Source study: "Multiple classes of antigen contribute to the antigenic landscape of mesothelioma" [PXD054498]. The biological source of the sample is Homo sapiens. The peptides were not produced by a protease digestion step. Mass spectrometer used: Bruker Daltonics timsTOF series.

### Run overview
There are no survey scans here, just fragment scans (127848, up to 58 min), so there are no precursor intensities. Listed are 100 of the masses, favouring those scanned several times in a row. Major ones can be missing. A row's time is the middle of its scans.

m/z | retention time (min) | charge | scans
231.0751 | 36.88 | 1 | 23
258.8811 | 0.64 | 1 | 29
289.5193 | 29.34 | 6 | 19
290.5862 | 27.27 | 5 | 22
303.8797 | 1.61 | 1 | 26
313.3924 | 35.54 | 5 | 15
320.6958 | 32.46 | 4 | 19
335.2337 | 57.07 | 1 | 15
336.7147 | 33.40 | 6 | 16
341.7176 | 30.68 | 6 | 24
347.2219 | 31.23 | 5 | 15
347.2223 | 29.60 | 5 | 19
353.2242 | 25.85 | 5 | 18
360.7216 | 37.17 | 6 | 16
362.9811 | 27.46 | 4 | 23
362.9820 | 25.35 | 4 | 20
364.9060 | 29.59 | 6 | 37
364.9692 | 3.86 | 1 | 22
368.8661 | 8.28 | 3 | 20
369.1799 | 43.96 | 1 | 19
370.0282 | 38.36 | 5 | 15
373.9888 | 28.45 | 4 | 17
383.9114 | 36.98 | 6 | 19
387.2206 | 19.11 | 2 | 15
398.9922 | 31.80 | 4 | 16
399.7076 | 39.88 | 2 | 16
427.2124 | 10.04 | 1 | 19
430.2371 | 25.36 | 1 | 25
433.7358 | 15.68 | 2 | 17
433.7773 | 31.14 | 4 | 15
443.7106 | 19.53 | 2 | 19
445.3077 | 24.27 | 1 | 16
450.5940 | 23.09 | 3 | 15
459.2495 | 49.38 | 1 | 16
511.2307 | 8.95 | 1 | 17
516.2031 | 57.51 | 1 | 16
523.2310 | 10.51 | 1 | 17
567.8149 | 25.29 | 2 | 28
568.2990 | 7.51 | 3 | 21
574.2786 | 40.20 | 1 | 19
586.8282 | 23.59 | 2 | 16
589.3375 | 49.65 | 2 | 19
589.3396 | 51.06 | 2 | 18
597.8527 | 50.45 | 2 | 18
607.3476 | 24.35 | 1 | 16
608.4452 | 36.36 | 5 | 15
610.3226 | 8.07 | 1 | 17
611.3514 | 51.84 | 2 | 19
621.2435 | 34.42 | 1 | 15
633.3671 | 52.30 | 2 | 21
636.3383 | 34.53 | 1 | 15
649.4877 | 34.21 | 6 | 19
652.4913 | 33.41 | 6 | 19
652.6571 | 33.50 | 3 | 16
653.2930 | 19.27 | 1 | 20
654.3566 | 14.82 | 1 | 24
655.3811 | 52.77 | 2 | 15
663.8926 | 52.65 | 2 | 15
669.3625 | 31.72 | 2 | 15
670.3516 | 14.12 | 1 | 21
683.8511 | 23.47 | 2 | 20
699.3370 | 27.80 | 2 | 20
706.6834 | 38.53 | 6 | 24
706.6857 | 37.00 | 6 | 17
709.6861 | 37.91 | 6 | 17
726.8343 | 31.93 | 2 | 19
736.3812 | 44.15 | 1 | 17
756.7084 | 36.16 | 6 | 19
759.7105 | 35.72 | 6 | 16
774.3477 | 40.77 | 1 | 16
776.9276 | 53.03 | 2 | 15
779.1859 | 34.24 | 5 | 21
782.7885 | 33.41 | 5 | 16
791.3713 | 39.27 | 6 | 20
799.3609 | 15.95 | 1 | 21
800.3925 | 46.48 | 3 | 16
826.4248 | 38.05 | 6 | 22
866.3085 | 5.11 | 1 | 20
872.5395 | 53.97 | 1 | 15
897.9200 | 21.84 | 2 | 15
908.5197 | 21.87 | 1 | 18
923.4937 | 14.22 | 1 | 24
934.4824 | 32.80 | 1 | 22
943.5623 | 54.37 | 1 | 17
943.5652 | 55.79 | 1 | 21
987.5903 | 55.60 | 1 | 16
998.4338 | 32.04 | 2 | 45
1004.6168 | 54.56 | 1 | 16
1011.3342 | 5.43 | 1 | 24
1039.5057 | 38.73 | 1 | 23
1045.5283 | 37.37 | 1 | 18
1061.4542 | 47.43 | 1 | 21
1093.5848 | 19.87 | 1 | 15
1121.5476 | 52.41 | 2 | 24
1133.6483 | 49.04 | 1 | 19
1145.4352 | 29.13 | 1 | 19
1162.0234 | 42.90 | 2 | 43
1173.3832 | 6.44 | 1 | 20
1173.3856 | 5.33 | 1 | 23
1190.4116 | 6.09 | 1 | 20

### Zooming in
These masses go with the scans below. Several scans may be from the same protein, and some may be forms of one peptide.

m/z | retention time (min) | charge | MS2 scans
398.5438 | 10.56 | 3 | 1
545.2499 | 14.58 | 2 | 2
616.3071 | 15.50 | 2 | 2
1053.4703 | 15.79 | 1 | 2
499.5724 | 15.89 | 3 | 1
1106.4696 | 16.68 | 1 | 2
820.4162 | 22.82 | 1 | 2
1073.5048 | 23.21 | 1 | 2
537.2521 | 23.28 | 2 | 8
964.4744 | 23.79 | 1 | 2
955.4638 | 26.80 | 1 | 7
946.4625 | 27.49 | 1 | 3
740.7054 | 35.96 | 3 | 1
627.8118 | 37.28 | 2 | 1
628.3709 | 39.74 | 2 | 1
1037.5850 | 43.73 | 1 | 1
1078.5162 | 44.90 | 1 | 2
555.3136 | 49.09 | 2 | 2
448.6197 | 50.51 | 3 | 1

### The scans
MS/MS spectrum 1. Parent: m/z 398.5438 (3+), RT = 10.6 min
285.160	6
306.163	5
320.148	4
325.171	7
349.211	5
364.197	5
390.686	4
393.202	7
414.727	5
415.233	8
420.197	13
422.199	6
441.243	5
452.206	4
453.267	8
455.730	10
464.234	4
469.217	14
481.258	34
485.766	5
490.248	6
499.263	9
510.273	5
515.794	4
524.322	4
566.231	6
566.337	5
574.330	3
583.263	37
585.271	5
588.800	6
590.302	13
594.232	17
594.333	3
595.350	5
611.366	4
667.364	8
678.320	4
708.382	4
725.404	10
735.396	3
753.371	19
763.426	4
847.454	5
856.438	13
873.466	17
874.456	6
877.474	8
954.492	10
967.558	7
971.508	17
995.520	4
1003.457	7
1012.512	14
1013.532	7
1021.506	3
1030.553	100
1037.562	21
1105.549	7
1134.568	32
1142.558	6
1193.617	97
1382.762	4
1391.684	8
Candidate sequences:
#1 RQRGINMRY	99%
From: Clustered mitochondria protein homolog (CLUH, O75153)
Fragment matches:
- y3 +MRY, 469.217
- y4 +N, 583.263
- y6 +GI, 753.371
- y8 +QR, 1037.562
- b2 +RQ, 285.160
- b5 +RGI, 611.366
- b6 +N, 725.404
- b7 +M, 856.438
- b8 +R, 1012.512
- y3-NH3, 452.206
- y4-NH3, 566.231
- b4-NH3, 481.258
- b5-NH3, 594.333
- b6-NH3, 708.382
- b7-NH3²⁺, 420.197
- b8-NH3, 995.520
- p, 1193.617
- b8 13C, 1013.532

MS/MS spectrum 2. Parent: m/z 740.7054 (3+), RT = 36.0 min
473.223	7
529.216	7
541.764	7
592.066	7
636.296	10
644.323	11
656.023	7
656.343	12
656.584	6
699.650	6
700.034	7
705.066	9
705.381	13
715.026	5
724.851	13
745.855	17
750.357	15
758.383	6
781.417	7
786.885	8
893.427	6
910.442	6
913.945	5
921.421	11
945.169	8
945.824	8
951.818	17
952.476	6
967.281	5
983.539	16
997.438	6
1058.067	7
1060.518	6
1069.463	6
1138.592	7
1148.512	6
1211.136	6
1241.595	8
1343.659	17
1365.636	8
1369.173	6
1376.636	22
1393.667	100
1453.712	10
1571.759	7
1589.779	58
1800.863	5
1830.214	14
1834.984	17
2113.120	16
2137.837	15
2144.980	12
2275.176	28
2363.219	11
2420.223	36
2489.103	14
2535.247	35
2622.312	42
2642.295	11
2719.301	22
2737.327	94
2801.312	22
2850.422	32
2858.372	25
Candidate sequences: no confident match

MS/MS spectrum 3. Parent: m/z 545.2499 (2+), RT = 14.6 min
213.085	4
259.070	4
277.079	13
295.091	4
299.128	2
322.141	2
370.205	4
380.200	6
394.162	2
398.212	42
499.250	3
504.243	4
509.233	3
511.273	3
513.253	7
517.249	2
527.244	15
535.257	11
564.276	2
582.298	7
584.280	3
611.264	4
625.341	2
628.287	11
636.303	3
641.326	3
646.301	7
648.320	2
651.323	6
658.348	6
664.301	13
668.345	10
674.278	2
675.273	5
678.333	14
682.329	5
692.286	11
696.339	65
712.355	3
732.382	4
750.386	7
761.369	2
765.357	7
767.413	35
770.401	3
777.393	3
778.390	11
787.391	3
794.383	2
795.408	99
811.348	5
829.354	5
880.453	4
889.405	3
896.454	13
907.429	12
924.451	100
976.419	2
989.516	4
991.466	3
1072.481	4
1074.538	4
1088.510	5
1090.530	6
Candidate sequences:
#1 LFHPSNVEM[Oxidation]	99%
From: Disintegrin and metalloproteinase domain-containing protein 17 (ADAM17, P78536)
Fragment matches:
- y2 +EM[Oxidation], 295.091
- y3 +V, 394.162
- y6 +PSN, 692.286
- y7 +H, 829.354
- y8 +F, 976.419
- b3 +LFH, 398.212
- b5 +PS, 582.298
- b6 +N, 696.339
- b7 +V, 795.408
- b8 +E, 924.451
- y2-H2O, 277.079
- y6-CH4SO, 628.287
- y6-H2O, 674.278
- y7-CH4SO, 765.357
- b3-H2O, 380.200
- b6-H2O, 678.333
- b7-H2O, 777.393
- b7-NH3, 778.390
- b8-NH3, 907.429
- a6, 668.345
- a7, 767.413
- a8, 896.454
- p-CH4SO²⁺, 513.253
- PSN internal, 299.128
- PSNVE internal, 527.244

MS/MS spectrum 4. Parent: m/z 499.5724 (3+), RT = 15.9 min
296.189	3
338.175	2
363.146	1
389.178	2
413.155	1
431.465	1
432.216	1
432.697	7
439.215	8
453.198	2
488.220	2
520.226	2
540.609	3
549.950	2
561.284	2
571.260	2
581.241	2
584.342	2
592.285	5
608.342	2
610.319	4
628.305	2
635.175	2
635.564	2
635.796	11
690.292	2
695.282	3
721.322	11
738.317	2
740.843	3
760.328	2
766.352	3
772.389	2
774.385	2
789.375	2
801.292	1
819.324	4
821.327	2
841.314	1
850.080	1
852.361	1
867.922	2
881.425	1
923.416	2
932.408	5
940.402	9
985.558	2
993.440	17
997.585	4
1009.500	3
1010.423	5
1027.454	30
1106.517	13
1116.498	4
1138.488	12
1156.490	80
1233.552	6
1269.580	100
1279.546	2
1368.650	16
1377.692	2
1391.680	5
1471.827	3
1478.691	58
Candidate sequences:
#1 QVIESAMERDRY	99%
From: ATP-dependent Clp protease proteolytic subunit, mitochondrial (CLPP, Q16740)
Fragment matches:
- y2 +RY, 338.175
- y3 +D, 453.198
- y5 +ER, 738.317
- y7 +AM, 940.402
- y8 +S, 1027.454
- y9 +E, 1156.490
- y10 +I, 1269.580
- y11 +V, 1368.650
- b6, 628.305
- y4-NH3, 592.285
- y5-NH3, 721.322
- y6-NH3, 852.361
- y7-NH3, 923.416
- y8-NH3, 1010.423
- y9-H2O, 1138.488
- b6-H2O, 610.319
- b10-H2O²⁺, 571.260
- AMER internal, 488.220

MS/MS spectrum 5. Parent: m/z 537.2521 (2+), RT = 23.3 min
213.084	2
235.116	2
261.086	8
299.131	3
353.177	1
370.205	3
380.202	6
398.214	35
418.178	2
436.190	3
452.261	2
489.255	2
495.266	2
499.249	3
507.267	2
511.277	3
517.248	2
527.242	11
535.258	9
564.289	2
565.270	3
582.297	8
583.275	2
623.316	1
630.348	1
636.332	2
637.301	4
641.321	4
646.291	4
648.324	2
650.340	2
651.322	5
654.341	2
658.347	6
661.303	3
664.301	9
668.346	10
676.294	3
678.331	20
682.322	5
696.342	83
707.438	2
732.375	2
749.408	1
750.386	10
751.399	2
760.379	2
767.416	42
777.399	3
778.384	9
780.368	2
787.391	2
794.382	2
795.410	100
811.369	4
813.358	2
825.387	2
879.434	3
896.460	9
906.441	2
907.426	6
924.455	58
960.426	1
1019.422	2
Against scan 3, this peptide measures about 16.00 Da lighter. The peaks in common include scan 3's b3, b5, b6, b7 and b8. Shifted by that mass: scan 3's y6 to 676.294, y7 to 813.358, y8 to 960.426.
Candidate sequences:
#1 LFHPSNVEM	99%
From: Disintegrin and metalloproteinase domain-containing protein 17 (ADAM17, P78536)
Fragment matches:
- y6, 676.294
- y7 +H, 813.358
- y8 +F, 960.426
- b3 +LFH, 398.214
- b4 +P, 495.266
- b5 +S, 582.297
- b6 +N, 696.342
- b7 +V, 795.410
- b8 +E, 924.455
- y2-H2O, 261.086
- b3-H2O, 380.202
- b5-H2O, 564.289
- b6-H2O, 678.331
- b7-H2O, 777.399
- b7-NH3, 778.384
- b8-H2O, 906.441
- b8-NH3, 907.426
- a6, 668.346
- a7, 767.416
- a8, 896.460
- HP internal, 235.116
- PSN internal, 299.131
- HPSN internal, 436.190
- PSNVE internal, 527.242

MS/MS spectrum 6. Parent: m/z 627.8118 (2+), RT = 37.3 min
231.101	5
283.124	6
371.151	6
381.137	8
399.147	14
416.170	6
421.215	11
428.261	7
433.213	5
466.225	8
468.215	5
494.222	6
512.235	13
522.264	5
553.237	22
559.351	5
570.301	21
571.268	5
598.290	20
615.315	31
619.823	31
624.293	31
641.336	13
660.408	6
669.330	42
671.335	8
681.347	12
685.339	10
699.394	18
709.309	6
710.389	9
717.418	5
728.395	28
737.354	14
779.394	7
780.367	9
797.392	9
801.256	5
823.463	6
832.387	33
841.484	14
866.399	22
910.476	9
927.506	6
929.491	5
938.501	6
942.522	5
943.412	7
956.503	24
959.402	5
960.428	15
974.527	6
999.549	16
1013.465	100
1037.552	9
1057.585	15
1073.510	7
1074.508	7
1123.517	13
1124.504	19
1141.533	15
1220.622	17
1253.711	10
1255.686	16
Candidate sequences:
#1 IQFEIAHAYY	99%
From: KIF-binding protein (KIFBP, Q96EK5)
Fragment matches:
- y3 +AYY, 416.170
- y4 +H, 553.237
- y6 +IA, 737.354
- y7 +E, 866.399
- y8 +F, 1013.465
- y9 +Q, 1141.533
- y9²⁺, 571.268
- b8, 910.476
- b9 +Y, 1073.510
- y9-H2O, 1123.517
- y9-NH3, 1124.504
- b6-NH3, 685.339
- b9 13C, 1074.508

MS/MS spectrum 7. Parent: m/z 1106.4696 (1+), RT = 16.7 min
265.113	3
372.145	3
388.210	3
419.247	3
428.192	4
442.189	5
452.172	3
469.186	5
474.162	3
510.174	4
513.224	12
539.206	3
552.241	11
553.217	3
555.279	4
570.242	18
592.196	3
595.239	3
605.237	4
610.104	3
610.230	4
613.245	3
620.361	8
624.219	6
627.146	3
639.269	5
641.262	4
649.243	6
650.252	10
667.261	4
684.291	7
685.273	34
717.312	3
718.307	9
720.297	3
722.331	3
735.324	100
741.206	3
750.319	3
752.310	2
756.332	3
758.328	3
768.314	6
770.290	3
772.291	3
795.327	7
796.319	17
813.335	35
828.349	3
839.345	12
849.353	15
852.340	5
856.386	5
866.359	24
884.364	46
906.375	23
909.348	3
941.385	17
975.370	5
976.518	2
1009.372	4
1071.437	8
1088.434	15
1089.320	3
Candidate sequences:
#1 AEGNPTDQAGF	99%
From: Ankyrin repeat and LEM domain-containing protein 2 (ANKLE2, Q86XL3)
Fragment matches:
- y7, 735.324
- y8 +N, 849.353
- y9 +G, 906.375
- b4, 372.145
- b5 +P, 469.186
- b6 +T, 570.242
- b7 +D, 685.273
- b8 +Q, 813.335
- b9 +A, 884.364
- b10 +G, 941.385
- y7-H2O, 717.312
- y7-NH3, 718.307
- b5-NH3, 452.172
- b6-H2O, 552.241
- b6-NH3, 553.217
- b7-H2O, 667.261
- b8-H2O, 795.327
- b8-NH3, 796.319
- b9-H2O, 866.359
- p-H2O, 1088.434
- PTDQ internal, 442.189
- PTDQA internal, 513.224

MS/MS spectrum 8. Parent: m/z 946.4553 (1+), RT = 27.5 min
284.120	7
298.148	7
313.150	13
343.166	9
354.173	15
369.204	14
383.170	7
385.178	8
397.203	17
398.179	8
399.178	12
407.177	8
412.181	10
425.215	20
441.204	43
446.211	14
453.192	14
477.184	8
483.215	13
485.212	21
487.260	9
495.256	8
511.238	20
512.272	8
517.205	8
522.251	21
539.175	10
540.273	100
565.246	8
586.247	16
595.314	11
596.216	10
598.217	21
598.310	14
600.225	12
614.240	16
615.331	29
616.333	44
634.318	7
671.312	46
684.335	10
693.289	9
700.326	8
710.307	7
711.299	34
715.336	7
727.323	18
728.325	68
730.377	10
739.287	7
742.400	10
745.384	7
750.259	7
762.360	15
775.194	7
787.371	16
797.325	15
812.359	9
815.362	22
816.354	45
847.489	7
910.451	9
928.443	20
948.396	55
Candidate sequences:
#1 SPQQVMGSL	99%
From: Cytosolic iron-sulfur assembly component 3 (CIAO3, Q9H6Q4) (or a close relative)
Fragment matches:
- y6, 634.318
- b3 +SPQ, 313.150
- b4 +Q, 441.204
- b5 +V, 540.273
- b6 +M, 671.312
- b7 +G, 728.325
- b8 +S, 815.362
- b7-NH3, 711.299
- a5, 512.272
- a8, 787.371
- p-H2O, 928.443
- PQQ internal, 354.173

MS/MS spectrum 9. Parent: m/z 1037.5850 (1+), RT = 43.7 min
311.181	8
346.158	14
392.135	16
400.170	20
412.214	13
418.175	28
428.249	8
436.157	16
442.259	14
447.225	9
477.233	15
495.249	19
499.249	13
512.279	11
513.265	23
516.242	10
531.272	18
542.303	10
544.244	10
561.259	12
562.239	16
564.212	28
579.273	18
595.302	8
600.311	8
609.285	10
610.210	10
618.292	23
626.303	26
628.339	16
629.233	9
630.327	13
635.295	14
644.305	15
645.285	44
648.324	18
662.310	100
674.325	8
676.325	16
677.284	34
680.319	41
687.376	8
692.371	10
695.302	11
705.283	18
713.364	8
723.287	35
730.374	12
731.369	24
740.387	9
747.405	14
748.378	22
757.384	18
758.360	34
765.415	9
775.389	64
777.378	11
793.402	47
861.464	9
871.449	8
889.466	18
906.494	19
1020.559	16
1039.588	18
Candidate sequences:
#1 VYTTNTILL	99%
From: Desmocollin-2 (DSC2, Q02487)
Fragment matches:
- b5, 579.273
- b6 +T, 680.319
- b7 +I, 793.402
- b8 +L, 906.494
- b4-H2O, 447.225
- b5-H2O, 561.259
- b5-NH3, 562.239
- b6-H2O, 662.310
- b7-H2O, 775.389
- b8-NH3, 889.466
- a7, 765.415
- p-NH3, 1020.559
- NTIL internal, 442.259

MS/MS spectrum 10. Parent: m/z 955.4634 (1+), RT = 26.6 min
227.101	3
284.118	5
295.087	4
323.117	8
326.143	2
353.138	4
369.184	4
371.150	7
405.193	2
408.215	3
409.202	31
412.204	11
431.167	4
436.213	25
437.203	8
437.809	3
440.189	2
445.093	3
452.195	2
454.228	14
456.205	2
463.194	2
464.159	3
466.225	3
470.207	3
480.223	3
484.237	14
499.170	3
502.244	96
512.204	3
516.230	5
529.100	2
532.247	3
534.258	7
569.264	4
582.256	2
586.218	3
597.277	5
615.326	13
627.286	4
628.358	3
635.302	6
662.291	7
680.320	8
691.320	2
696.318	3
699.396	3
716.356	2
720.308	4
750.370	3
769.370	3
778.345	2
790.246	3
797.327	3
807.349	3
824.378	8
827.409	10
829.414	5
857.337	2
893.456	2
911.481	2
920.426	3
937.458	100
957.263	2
Candidate sequences:
#1 QPDLPEGSL	99%
From: Protein THEMIS2 (THEMIS2, Q5TEJ8)
Fragment matches:
- y4, 405.193
- y5 +P, 502.244
- y6 +L, 615.326
- y8 +PD, 827.409
- b4, 454.228
- b6 +PE, 680.320
- b8 +GS, 824.378
- y5-H2O, 484.237
- b4-H2O, 436.213
- b4-NH3, 437.203
- b5-NH3, 534.258
- b6-H2O, 662.291
- b7-NH3, 720.308
- b8-NH3, 807.349
- p-H2O, 937.458
- PE internal, 227.101
- PEG internal, 284.118
- PEGS internal, 371.150

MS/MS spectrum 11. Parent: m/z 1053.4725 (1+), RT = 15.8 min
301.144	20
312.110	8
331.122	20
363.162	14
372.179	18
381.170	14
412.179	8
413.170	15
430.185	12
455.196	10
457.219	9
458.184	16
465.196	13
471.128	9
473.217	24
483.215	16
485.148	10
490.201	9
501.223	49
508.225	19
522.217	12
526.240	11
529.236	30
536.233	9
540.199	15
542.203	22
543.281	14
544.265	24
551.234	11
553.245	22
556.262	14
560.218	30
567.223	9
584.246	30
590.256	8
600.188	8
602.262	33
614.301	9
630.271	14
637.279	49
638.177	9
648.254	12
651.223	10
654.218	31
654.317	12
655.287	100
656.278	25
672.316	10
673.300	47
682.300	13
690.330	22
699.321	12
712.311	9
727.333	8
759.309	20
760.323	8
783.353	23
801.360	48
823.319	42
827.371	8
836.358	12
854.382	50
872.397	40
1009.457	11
Candidate sequences:
#1 EEIETAQAY	99%
From: KIF-binding protein (KIFBP, Q96EK5)
Fragment matches:
- y3 +QAY, 381.170
- y6 +ETA, 682.300
- b3 +EEI, 372.179
- b4 +E, 501.223
- b5 +T, 602.262
- b6 +A, 673.300
- b7 +Q, 801.360
- b8 +A, 872.397
- y3-H2O, 363.162
- y5-NH3, 536.233
- b4-H2O, 483.215
- b5-H2O, 584.246
- b6-H2O, 655.287
- b7-H2O, 783.353
- b8-H2O, 854.382
- a4, 473.217
- TAQ internal, 301.144
- ETAQ internal, 430.185

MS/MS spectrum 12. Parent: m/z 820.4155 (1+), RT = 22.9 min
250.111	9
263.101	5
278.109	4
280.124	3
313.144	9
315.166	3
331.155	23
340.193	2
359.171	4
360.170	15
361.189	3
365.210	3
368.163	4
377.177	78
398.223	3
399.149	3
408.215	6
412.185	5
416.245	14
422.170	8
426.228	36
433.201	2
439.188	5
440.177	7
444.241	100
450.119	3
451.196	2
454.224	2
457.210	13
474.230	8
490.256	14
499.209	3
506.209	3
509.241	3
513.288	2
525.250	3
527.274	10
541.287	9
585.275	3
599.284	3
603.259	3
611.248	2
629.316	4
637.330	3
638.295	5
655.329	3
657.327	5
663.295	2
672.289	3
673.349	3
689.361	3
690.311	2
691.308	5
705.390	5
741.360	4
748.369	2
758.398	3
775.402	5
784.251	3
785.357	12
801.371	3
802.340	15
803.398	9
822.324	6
Candidate sequences:
#1 GTTALPGGF	90%
From: Mucin-19 (MUC19, Q7Z5P9)
Fragment matches:
- y3 +GGF, 280.124
- y4 +P, 377.177
- y5 +L, 490.256
- b4, 331.155
- b5 +L, 444.241
- b6 +P, 541.287
- b8 +GG, 655.329
- y4-H2O, 359.171
- b4-H2O, 313.144
- b5-H2O, 426.228
- a5, 416.245
- a6, 513.288

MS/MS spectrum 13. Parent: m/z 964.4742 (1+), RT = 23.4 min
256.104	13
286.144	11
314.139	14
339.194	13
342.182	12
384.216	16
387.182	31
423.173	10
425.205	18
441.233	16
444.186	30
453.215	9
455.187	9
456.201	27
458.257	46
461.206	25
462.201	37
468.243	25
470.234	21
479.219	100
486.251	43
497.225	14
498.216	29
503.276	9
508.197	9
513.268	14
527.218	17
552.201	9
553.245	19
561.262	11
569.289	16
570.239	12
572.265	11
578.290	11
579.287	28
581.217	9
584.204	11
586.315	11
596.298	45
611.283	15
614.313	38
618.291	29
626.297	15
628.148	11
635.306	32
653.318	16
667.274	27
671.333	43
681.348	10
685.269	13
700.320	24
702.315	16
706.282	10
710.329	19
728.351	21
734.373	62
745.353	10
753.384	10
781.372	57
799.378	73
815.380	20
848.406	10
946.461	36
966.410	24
Candidate sequences:
#1 TEVGVQGGAF	99%
From: EH domain-containing protein 2 (EHD2, Q9NZN4)
Fragment matches:
- y5, 479.219
- y6 +V, 578.290
- y7 +G, 635.306
- y8 +V, 734.373
- b4, 387.182
- b5 +V, 486.251
- b6 +Q, 614.313
- b7 +G, 671.333
- b8 +G, 728.351
- b9 +A, 799.378
- y5-NH3, 462.201
- y6-NH3, 561.262
- y7-NH3, 618.291
- b5-H2O, 468.243
- b6-H2O, 596.298
- b7-H2O, 653.318
- b8-H2O, 710.329
- b9-H2O, 781.372
- a5, 458.257
- a6, 586.315
- p-H2O, 946.461
- QGGA internal, 314.139
- VGVQ internal, 384.216

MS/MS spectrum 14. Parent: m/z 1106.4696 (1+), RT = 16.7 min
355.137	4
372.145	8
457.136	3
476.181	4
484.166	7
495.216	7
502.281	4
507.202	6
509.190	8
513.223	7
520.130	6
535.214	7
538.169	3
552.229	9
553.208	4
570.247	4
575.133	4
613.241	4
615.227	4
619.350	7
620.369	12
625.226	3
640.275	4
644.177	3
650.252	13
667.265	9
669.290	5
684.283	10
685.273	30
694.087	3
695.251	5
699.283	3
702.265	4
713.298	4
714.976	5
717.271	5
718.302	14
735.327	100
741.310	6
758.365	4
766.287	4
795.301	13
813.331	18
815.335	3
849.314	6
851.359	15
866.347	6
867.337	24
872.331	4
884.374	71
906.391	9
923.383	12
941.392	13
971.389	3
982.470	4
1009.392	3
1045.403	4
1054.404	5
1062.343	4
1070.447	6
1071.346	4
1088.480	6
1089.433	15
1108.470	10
The same precursor as scan 7 and at about the same time. Shared peaks include scan 7's b4, b6, b7, b8, b9, b10, y7 and y9.
Candidate sequences:
#1 AEGNPTDQAGF	99%
From: Ankyrin repeat and LEM domain-containing protein 2 (ANKLE2, Q86XL3)
Fragment matches:
- y7, 735.327
- y9 +GN, 906.391
- b4, 372.145
- b6 +PT, 570.247
- b7 +D, 685.273
- b8 +Q, 813.331
- b9 +A, 884.374
- b10 +G, 941.392
- y7-NH3, 718.302
- b7-H2O, 667.265
- b9-H2O, 866.347
- b9-NH3, 867.337
- b10-H2O, 923.383
- p-NH3, 1089.433
- PTDQA internal, 513.223

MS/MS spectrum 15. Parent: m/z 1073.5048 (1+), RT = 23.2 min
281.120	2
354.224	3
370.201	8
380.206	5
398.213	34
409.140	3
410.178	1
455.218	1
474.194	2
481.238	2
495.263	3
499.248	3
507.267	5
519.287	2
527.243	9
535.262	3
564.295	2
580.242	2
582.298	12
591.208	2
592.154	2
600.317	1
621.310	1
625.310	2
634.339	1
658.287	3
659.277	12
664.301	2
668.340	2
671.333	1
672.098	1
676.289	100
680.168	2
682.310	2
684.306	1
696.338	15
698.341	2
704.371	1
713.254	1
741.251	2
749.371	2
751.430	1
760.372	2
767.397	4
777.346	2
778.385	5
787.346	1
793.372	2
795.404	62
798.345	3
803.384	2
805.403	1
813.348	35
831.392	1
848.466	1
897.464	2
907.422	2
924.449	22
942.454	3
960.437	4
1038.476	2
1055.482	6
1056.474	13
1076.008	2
The same neutral mass as scan 5, at another charge and at about the same time. The peaks in common include scan 5's b3, b4, b5, b6, b7, b8, y6 and y7.
Candidate sequences:
#1 LFHPSNVEM	99%
From: Disintegrin and metalloproteinase domain-containing protein 17 (ADAM17, P78536)
Fragment matches:
- y6, 676.289
- y7 +H, 813.348
- b3 +LFH, 398.213
- b4 +P, 495.263
- b5 +S, 582.298
- b6 +N, 696.338
- b7 +V, 795.404
- b8 +E, 924.449
- y4-H2O, 474.194
- y6-H2O, 658.287
- b5-H2O, 564.295
- b7-NH3, 778.385
- b8-NH3, 907.422
- a6, 668.340
- p-H2O, 1055.482
- p-NH3, 1056.474
- PSNVE internal, 527.243

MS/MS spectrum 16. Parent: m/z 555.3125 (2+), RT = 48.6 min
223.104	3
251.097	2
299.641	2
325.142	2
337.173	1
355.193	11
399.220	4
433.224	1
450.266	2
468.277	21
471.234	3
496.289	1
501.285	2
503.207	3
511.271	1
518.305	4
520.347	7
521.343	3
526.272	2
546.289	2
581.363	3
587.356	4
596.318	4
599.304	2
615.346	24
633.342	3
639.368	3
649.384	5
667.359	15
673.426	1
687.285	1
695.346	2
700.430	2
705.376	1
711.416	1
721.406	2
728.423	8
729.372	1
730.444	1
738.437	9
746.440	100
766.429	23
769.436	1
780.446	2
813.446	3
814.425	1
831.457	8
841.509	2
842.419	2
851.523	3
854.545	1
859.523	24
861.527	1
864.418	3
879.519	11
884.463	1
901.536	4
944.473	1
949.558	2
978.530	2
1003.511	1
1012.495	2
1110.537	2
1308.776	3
Candidate sequences:
#1 SYLPEKLFL	99%
From: Acyloxyacyl hydrolase (AOAH, P28039)
Fragment matches:
- y4, 520.347
- y5 +E, 649.384
- y6 +P, 746.440
- y7 +L, 859.523
- b2 +SY, 251.097
- b7, 831.457
- b8 +F, 978.530
- y6-H2O, 728.423
- y7-H2O, 841.509
- b7-H2O, 813.446
- b7-NH3, 814.425
- a2, 223.104
- PEK internal, 355.193
- LPEK internal, 468.277
- PEKLF internal, 615.346
- y4 13C, 521.343

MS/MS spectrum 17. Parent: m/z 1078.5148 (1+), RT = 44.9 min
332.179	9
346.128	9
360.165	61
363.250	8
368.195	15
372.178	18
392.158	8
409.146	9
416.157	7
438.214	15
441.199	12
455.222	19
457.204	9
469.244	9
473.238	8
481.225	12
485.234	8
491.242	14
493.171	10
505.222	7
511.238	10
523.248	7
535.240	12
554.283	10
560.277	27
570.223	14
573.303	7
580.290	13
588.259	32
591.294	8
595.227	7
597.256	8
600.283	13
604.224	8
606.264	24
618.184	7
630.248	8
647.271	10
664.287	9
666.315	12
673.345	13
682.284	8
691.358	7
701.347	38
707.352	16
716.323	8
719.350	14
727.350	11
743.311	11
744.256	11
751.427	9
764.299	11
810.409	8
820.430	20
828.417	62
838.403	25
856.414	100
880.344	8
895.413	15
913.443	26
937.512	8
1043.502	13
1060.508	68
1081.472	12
Candidate sequences:
#1 EEIFSLHGF	99%
From: Metal cation symporter ZIP8 (SLC39A8, Q9C0K1)
Fragment matches:
- y3 +HGF, 360.165
- y4 +L, 473.238
- y5 +S, 560.277
- y6 +F, 707.352
- y7 +I, 820.430
- b3 +EEI, 372.178
- b5 +FS, 606.264
- b6 +L, 719.350
- b7 +H, 856.414
- b8 +G, 913.443
- b5-H2O, 588.259
- b6-H2O, 701.347
- b7-H2O, 838.403
- b8-H2O, 895.413
- a6, 691.358
- a7, 828.417
- p-H2O, 1060.508

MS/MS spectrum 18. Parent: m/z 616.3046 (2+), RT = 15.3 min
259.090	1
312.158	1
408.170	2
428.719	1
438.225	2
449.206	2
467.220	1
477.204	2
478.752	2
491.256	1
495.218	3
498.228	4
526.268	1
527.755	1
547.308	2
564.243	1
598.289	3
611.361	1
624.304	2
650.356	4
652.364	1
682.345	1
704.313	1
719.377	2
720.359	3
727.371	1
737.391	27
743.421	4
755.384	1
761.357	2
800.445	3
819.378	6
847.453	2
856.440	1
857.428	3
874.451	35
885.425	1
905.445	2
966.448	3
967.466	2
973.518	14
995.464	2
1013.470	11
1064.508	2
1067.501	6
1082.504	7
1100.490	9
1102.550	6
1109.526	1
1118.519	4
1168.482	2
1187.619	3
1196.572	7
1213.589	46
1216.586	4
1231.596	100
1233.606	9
Candidate sequences:
#1 EEVHSRFQSL	99%
From: Leukocyte elastase inhibitor (SERPINB1, P30740)
Fragment matches:
- y5, 650.356
- y6 +S, 737.391
- y7 +H, 874.451
- y8 +V, 973.518
- y9 +E, 1102.550
- b2 +EE, 259.090
- b4 +VH, 495.218
- b7 +SRF, 885.425
- b8 +Q, 1013.470
- b9 +S, 1100.490
- y6-H2O, 719.377
- y7-H2O, 856.440
- y7-NH3, 857.428
- y7-H2O²⁺, 428.719
- y8-NH3²⁺, 478.752
- b4-H2O, 477.204
- b5-H2O, 564.243
- b8-H2O, 995.464
- b8-H2O²⁺, 498.228
- b9-H2O, 1082.504
- a4, 467.220
- p, 1231.596

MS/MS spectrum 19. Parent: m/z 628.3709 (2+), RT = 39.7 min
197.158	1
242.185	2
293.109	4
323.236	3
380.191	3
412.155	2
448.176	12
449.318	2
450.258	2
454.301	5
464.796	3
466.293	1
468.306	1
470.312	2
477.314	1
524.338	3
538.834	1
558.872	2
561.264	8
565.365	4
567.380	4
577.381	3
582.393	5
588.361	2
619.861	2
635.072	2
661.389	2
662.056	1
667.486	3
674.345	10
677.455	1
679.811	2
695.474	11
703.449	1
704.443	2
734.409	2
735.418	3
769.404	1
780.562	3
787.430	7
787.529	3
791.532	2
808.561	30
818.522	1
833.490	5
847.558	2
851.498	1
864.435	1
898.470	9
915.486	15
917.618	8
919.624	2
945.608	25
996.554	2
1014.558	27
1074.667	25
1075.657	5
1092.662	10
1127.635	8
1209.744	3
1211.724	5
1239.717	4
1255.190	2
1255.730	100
Candidate sequences:
#1 KLVQLILHEY	99%
From: Developmentally-regulated GTP-binding protein 2 (DRG2, P55039)
Fragment matches:
- y3 +HEY, 448.176
- y4 +L, 561.264
- y5 +I, 674.345
- y6 +L, 787.430
- y7 +Q, 915.486
- y8 +V, 1014.558
- y9 +L, 1127.635
- b2 +KL, 242.185
- b5 +VQL, 582.393
- b6 +I, 695.474
- b7 +L, 808.561
- b8 +H, 945.608
- b9 +E, 1074.667
- y2-H2O, 293.109
- y7-NH3, 898.470
- y8-H2O, 996.554
- b3-H2O, 323.236
- b5-NH3, 565.365
- b7-NH3, 791.532
- b8-NH3²⁺, 464.796
- a6, 667.486
- a7, 780.562
- a8, 917.618
- p-NH3²⁺, 619.861
- p, 1255.730
- LHE internal, 380.191
- LVQL internal, 454.301
- LILH internal, 477.314
- b9 13C, 1075.657

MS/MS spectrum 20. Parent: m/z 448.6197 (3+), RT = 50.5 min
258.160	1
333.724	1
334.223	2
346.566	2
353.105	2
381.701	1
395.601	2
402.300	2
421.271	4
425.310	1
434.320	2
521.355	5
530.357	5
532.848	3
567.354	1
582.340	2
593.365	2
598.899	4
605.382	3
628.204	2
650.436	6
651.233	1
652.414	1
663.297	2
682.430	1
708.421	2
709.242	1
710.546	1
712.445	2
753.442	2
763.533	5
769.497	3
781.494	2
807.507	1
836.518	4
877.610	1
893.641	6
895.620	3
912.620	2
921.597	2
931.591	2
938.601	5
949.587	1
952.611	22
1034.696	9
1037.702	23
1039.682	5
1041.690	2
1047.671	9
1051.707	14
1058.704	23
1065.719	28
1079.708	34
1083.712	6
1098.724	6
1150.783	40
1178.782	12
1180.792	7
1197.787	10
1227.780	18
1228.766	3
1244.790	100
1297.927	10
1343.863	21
Candidate sequences:
#1 VWLRLRKILF	95%
From: Lysophosphatidylserine lipase ABHD12 (ABHD12, Q8N2K0)
Fragment matches:
- y8, 1058.704
- y9 +W, 1244.790
- b7, 952.611
- b9 +IL, 1178.782
- y8-NH3, 1041.690
- y8-NH3²⁺, 521.355
- y9-NH3, 1227.780
- b8-H2O, 1047.671
- a2, 258.160
- a9, 1150.783
- p, 1343.863
- y9-NH3 13C, 1228.766

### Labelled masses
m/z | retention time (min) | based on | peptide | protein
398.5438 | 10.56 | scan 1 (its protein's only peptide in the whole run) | RQRGINMRY | CLUH (rests on one peptide)
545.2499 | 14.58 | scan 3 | LFHPSNVEM[Oxidation] | ADAM17
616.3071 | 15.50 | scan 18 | EEVHSRFQSL | SERPINB1
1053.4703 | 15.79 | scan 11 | EEIETAQAY | KIFBP
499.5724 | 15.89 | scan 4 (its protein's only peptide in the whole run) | QVIESAMERDRY | CLPP (rests on one peptide)
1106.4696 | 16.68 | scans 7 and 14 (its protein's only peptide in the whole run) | AEGNPTDQAGF | ANKLE2 (rests on one peptide)
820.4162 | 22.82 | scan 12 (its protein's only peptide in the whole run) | GTTALPGGF | MUC19 (rests on one peptide)
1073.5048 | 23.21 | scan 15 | LFHPSNVEM | ADAM17
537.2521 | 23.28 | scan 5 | LFHPSNVEM | ADAM17
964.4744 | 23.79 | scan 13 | TEVGVQGGAF | EHD2
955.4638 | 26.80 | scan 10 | QPDLPEGSL | THEMIS2
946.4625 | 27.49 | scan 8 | SPQQVMGSL | CIAO3 (or a close relative)
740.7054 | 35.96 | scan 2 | no label | -
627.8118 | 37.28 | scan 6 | IQFEIAHAYY | KIFBP
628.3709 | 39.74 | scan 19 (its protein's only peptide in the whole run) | KLVQLILHEY | DRG2 (rests on one peptide)
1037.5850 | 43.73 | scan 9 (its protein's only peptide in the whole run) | VYTTNTILL | DSC2 (rests on one peptide)
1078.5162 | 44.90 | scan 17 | EEIFSLHGF | SLC39A8
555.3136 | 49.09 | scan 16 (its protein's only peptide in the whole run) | SYLPEKLFL | AOAH (rests on one peptide)
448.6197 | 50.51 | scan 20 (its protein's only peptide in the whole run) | VWLRLRKILF | ABHD12 (rests on one peptide)

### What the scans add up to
- Scans 6 and 11: 2 peptides of KIF-binding protein (KIFBP, Q96EK5). These scans cover residues 153-161 and 473-482 of its 621 residues.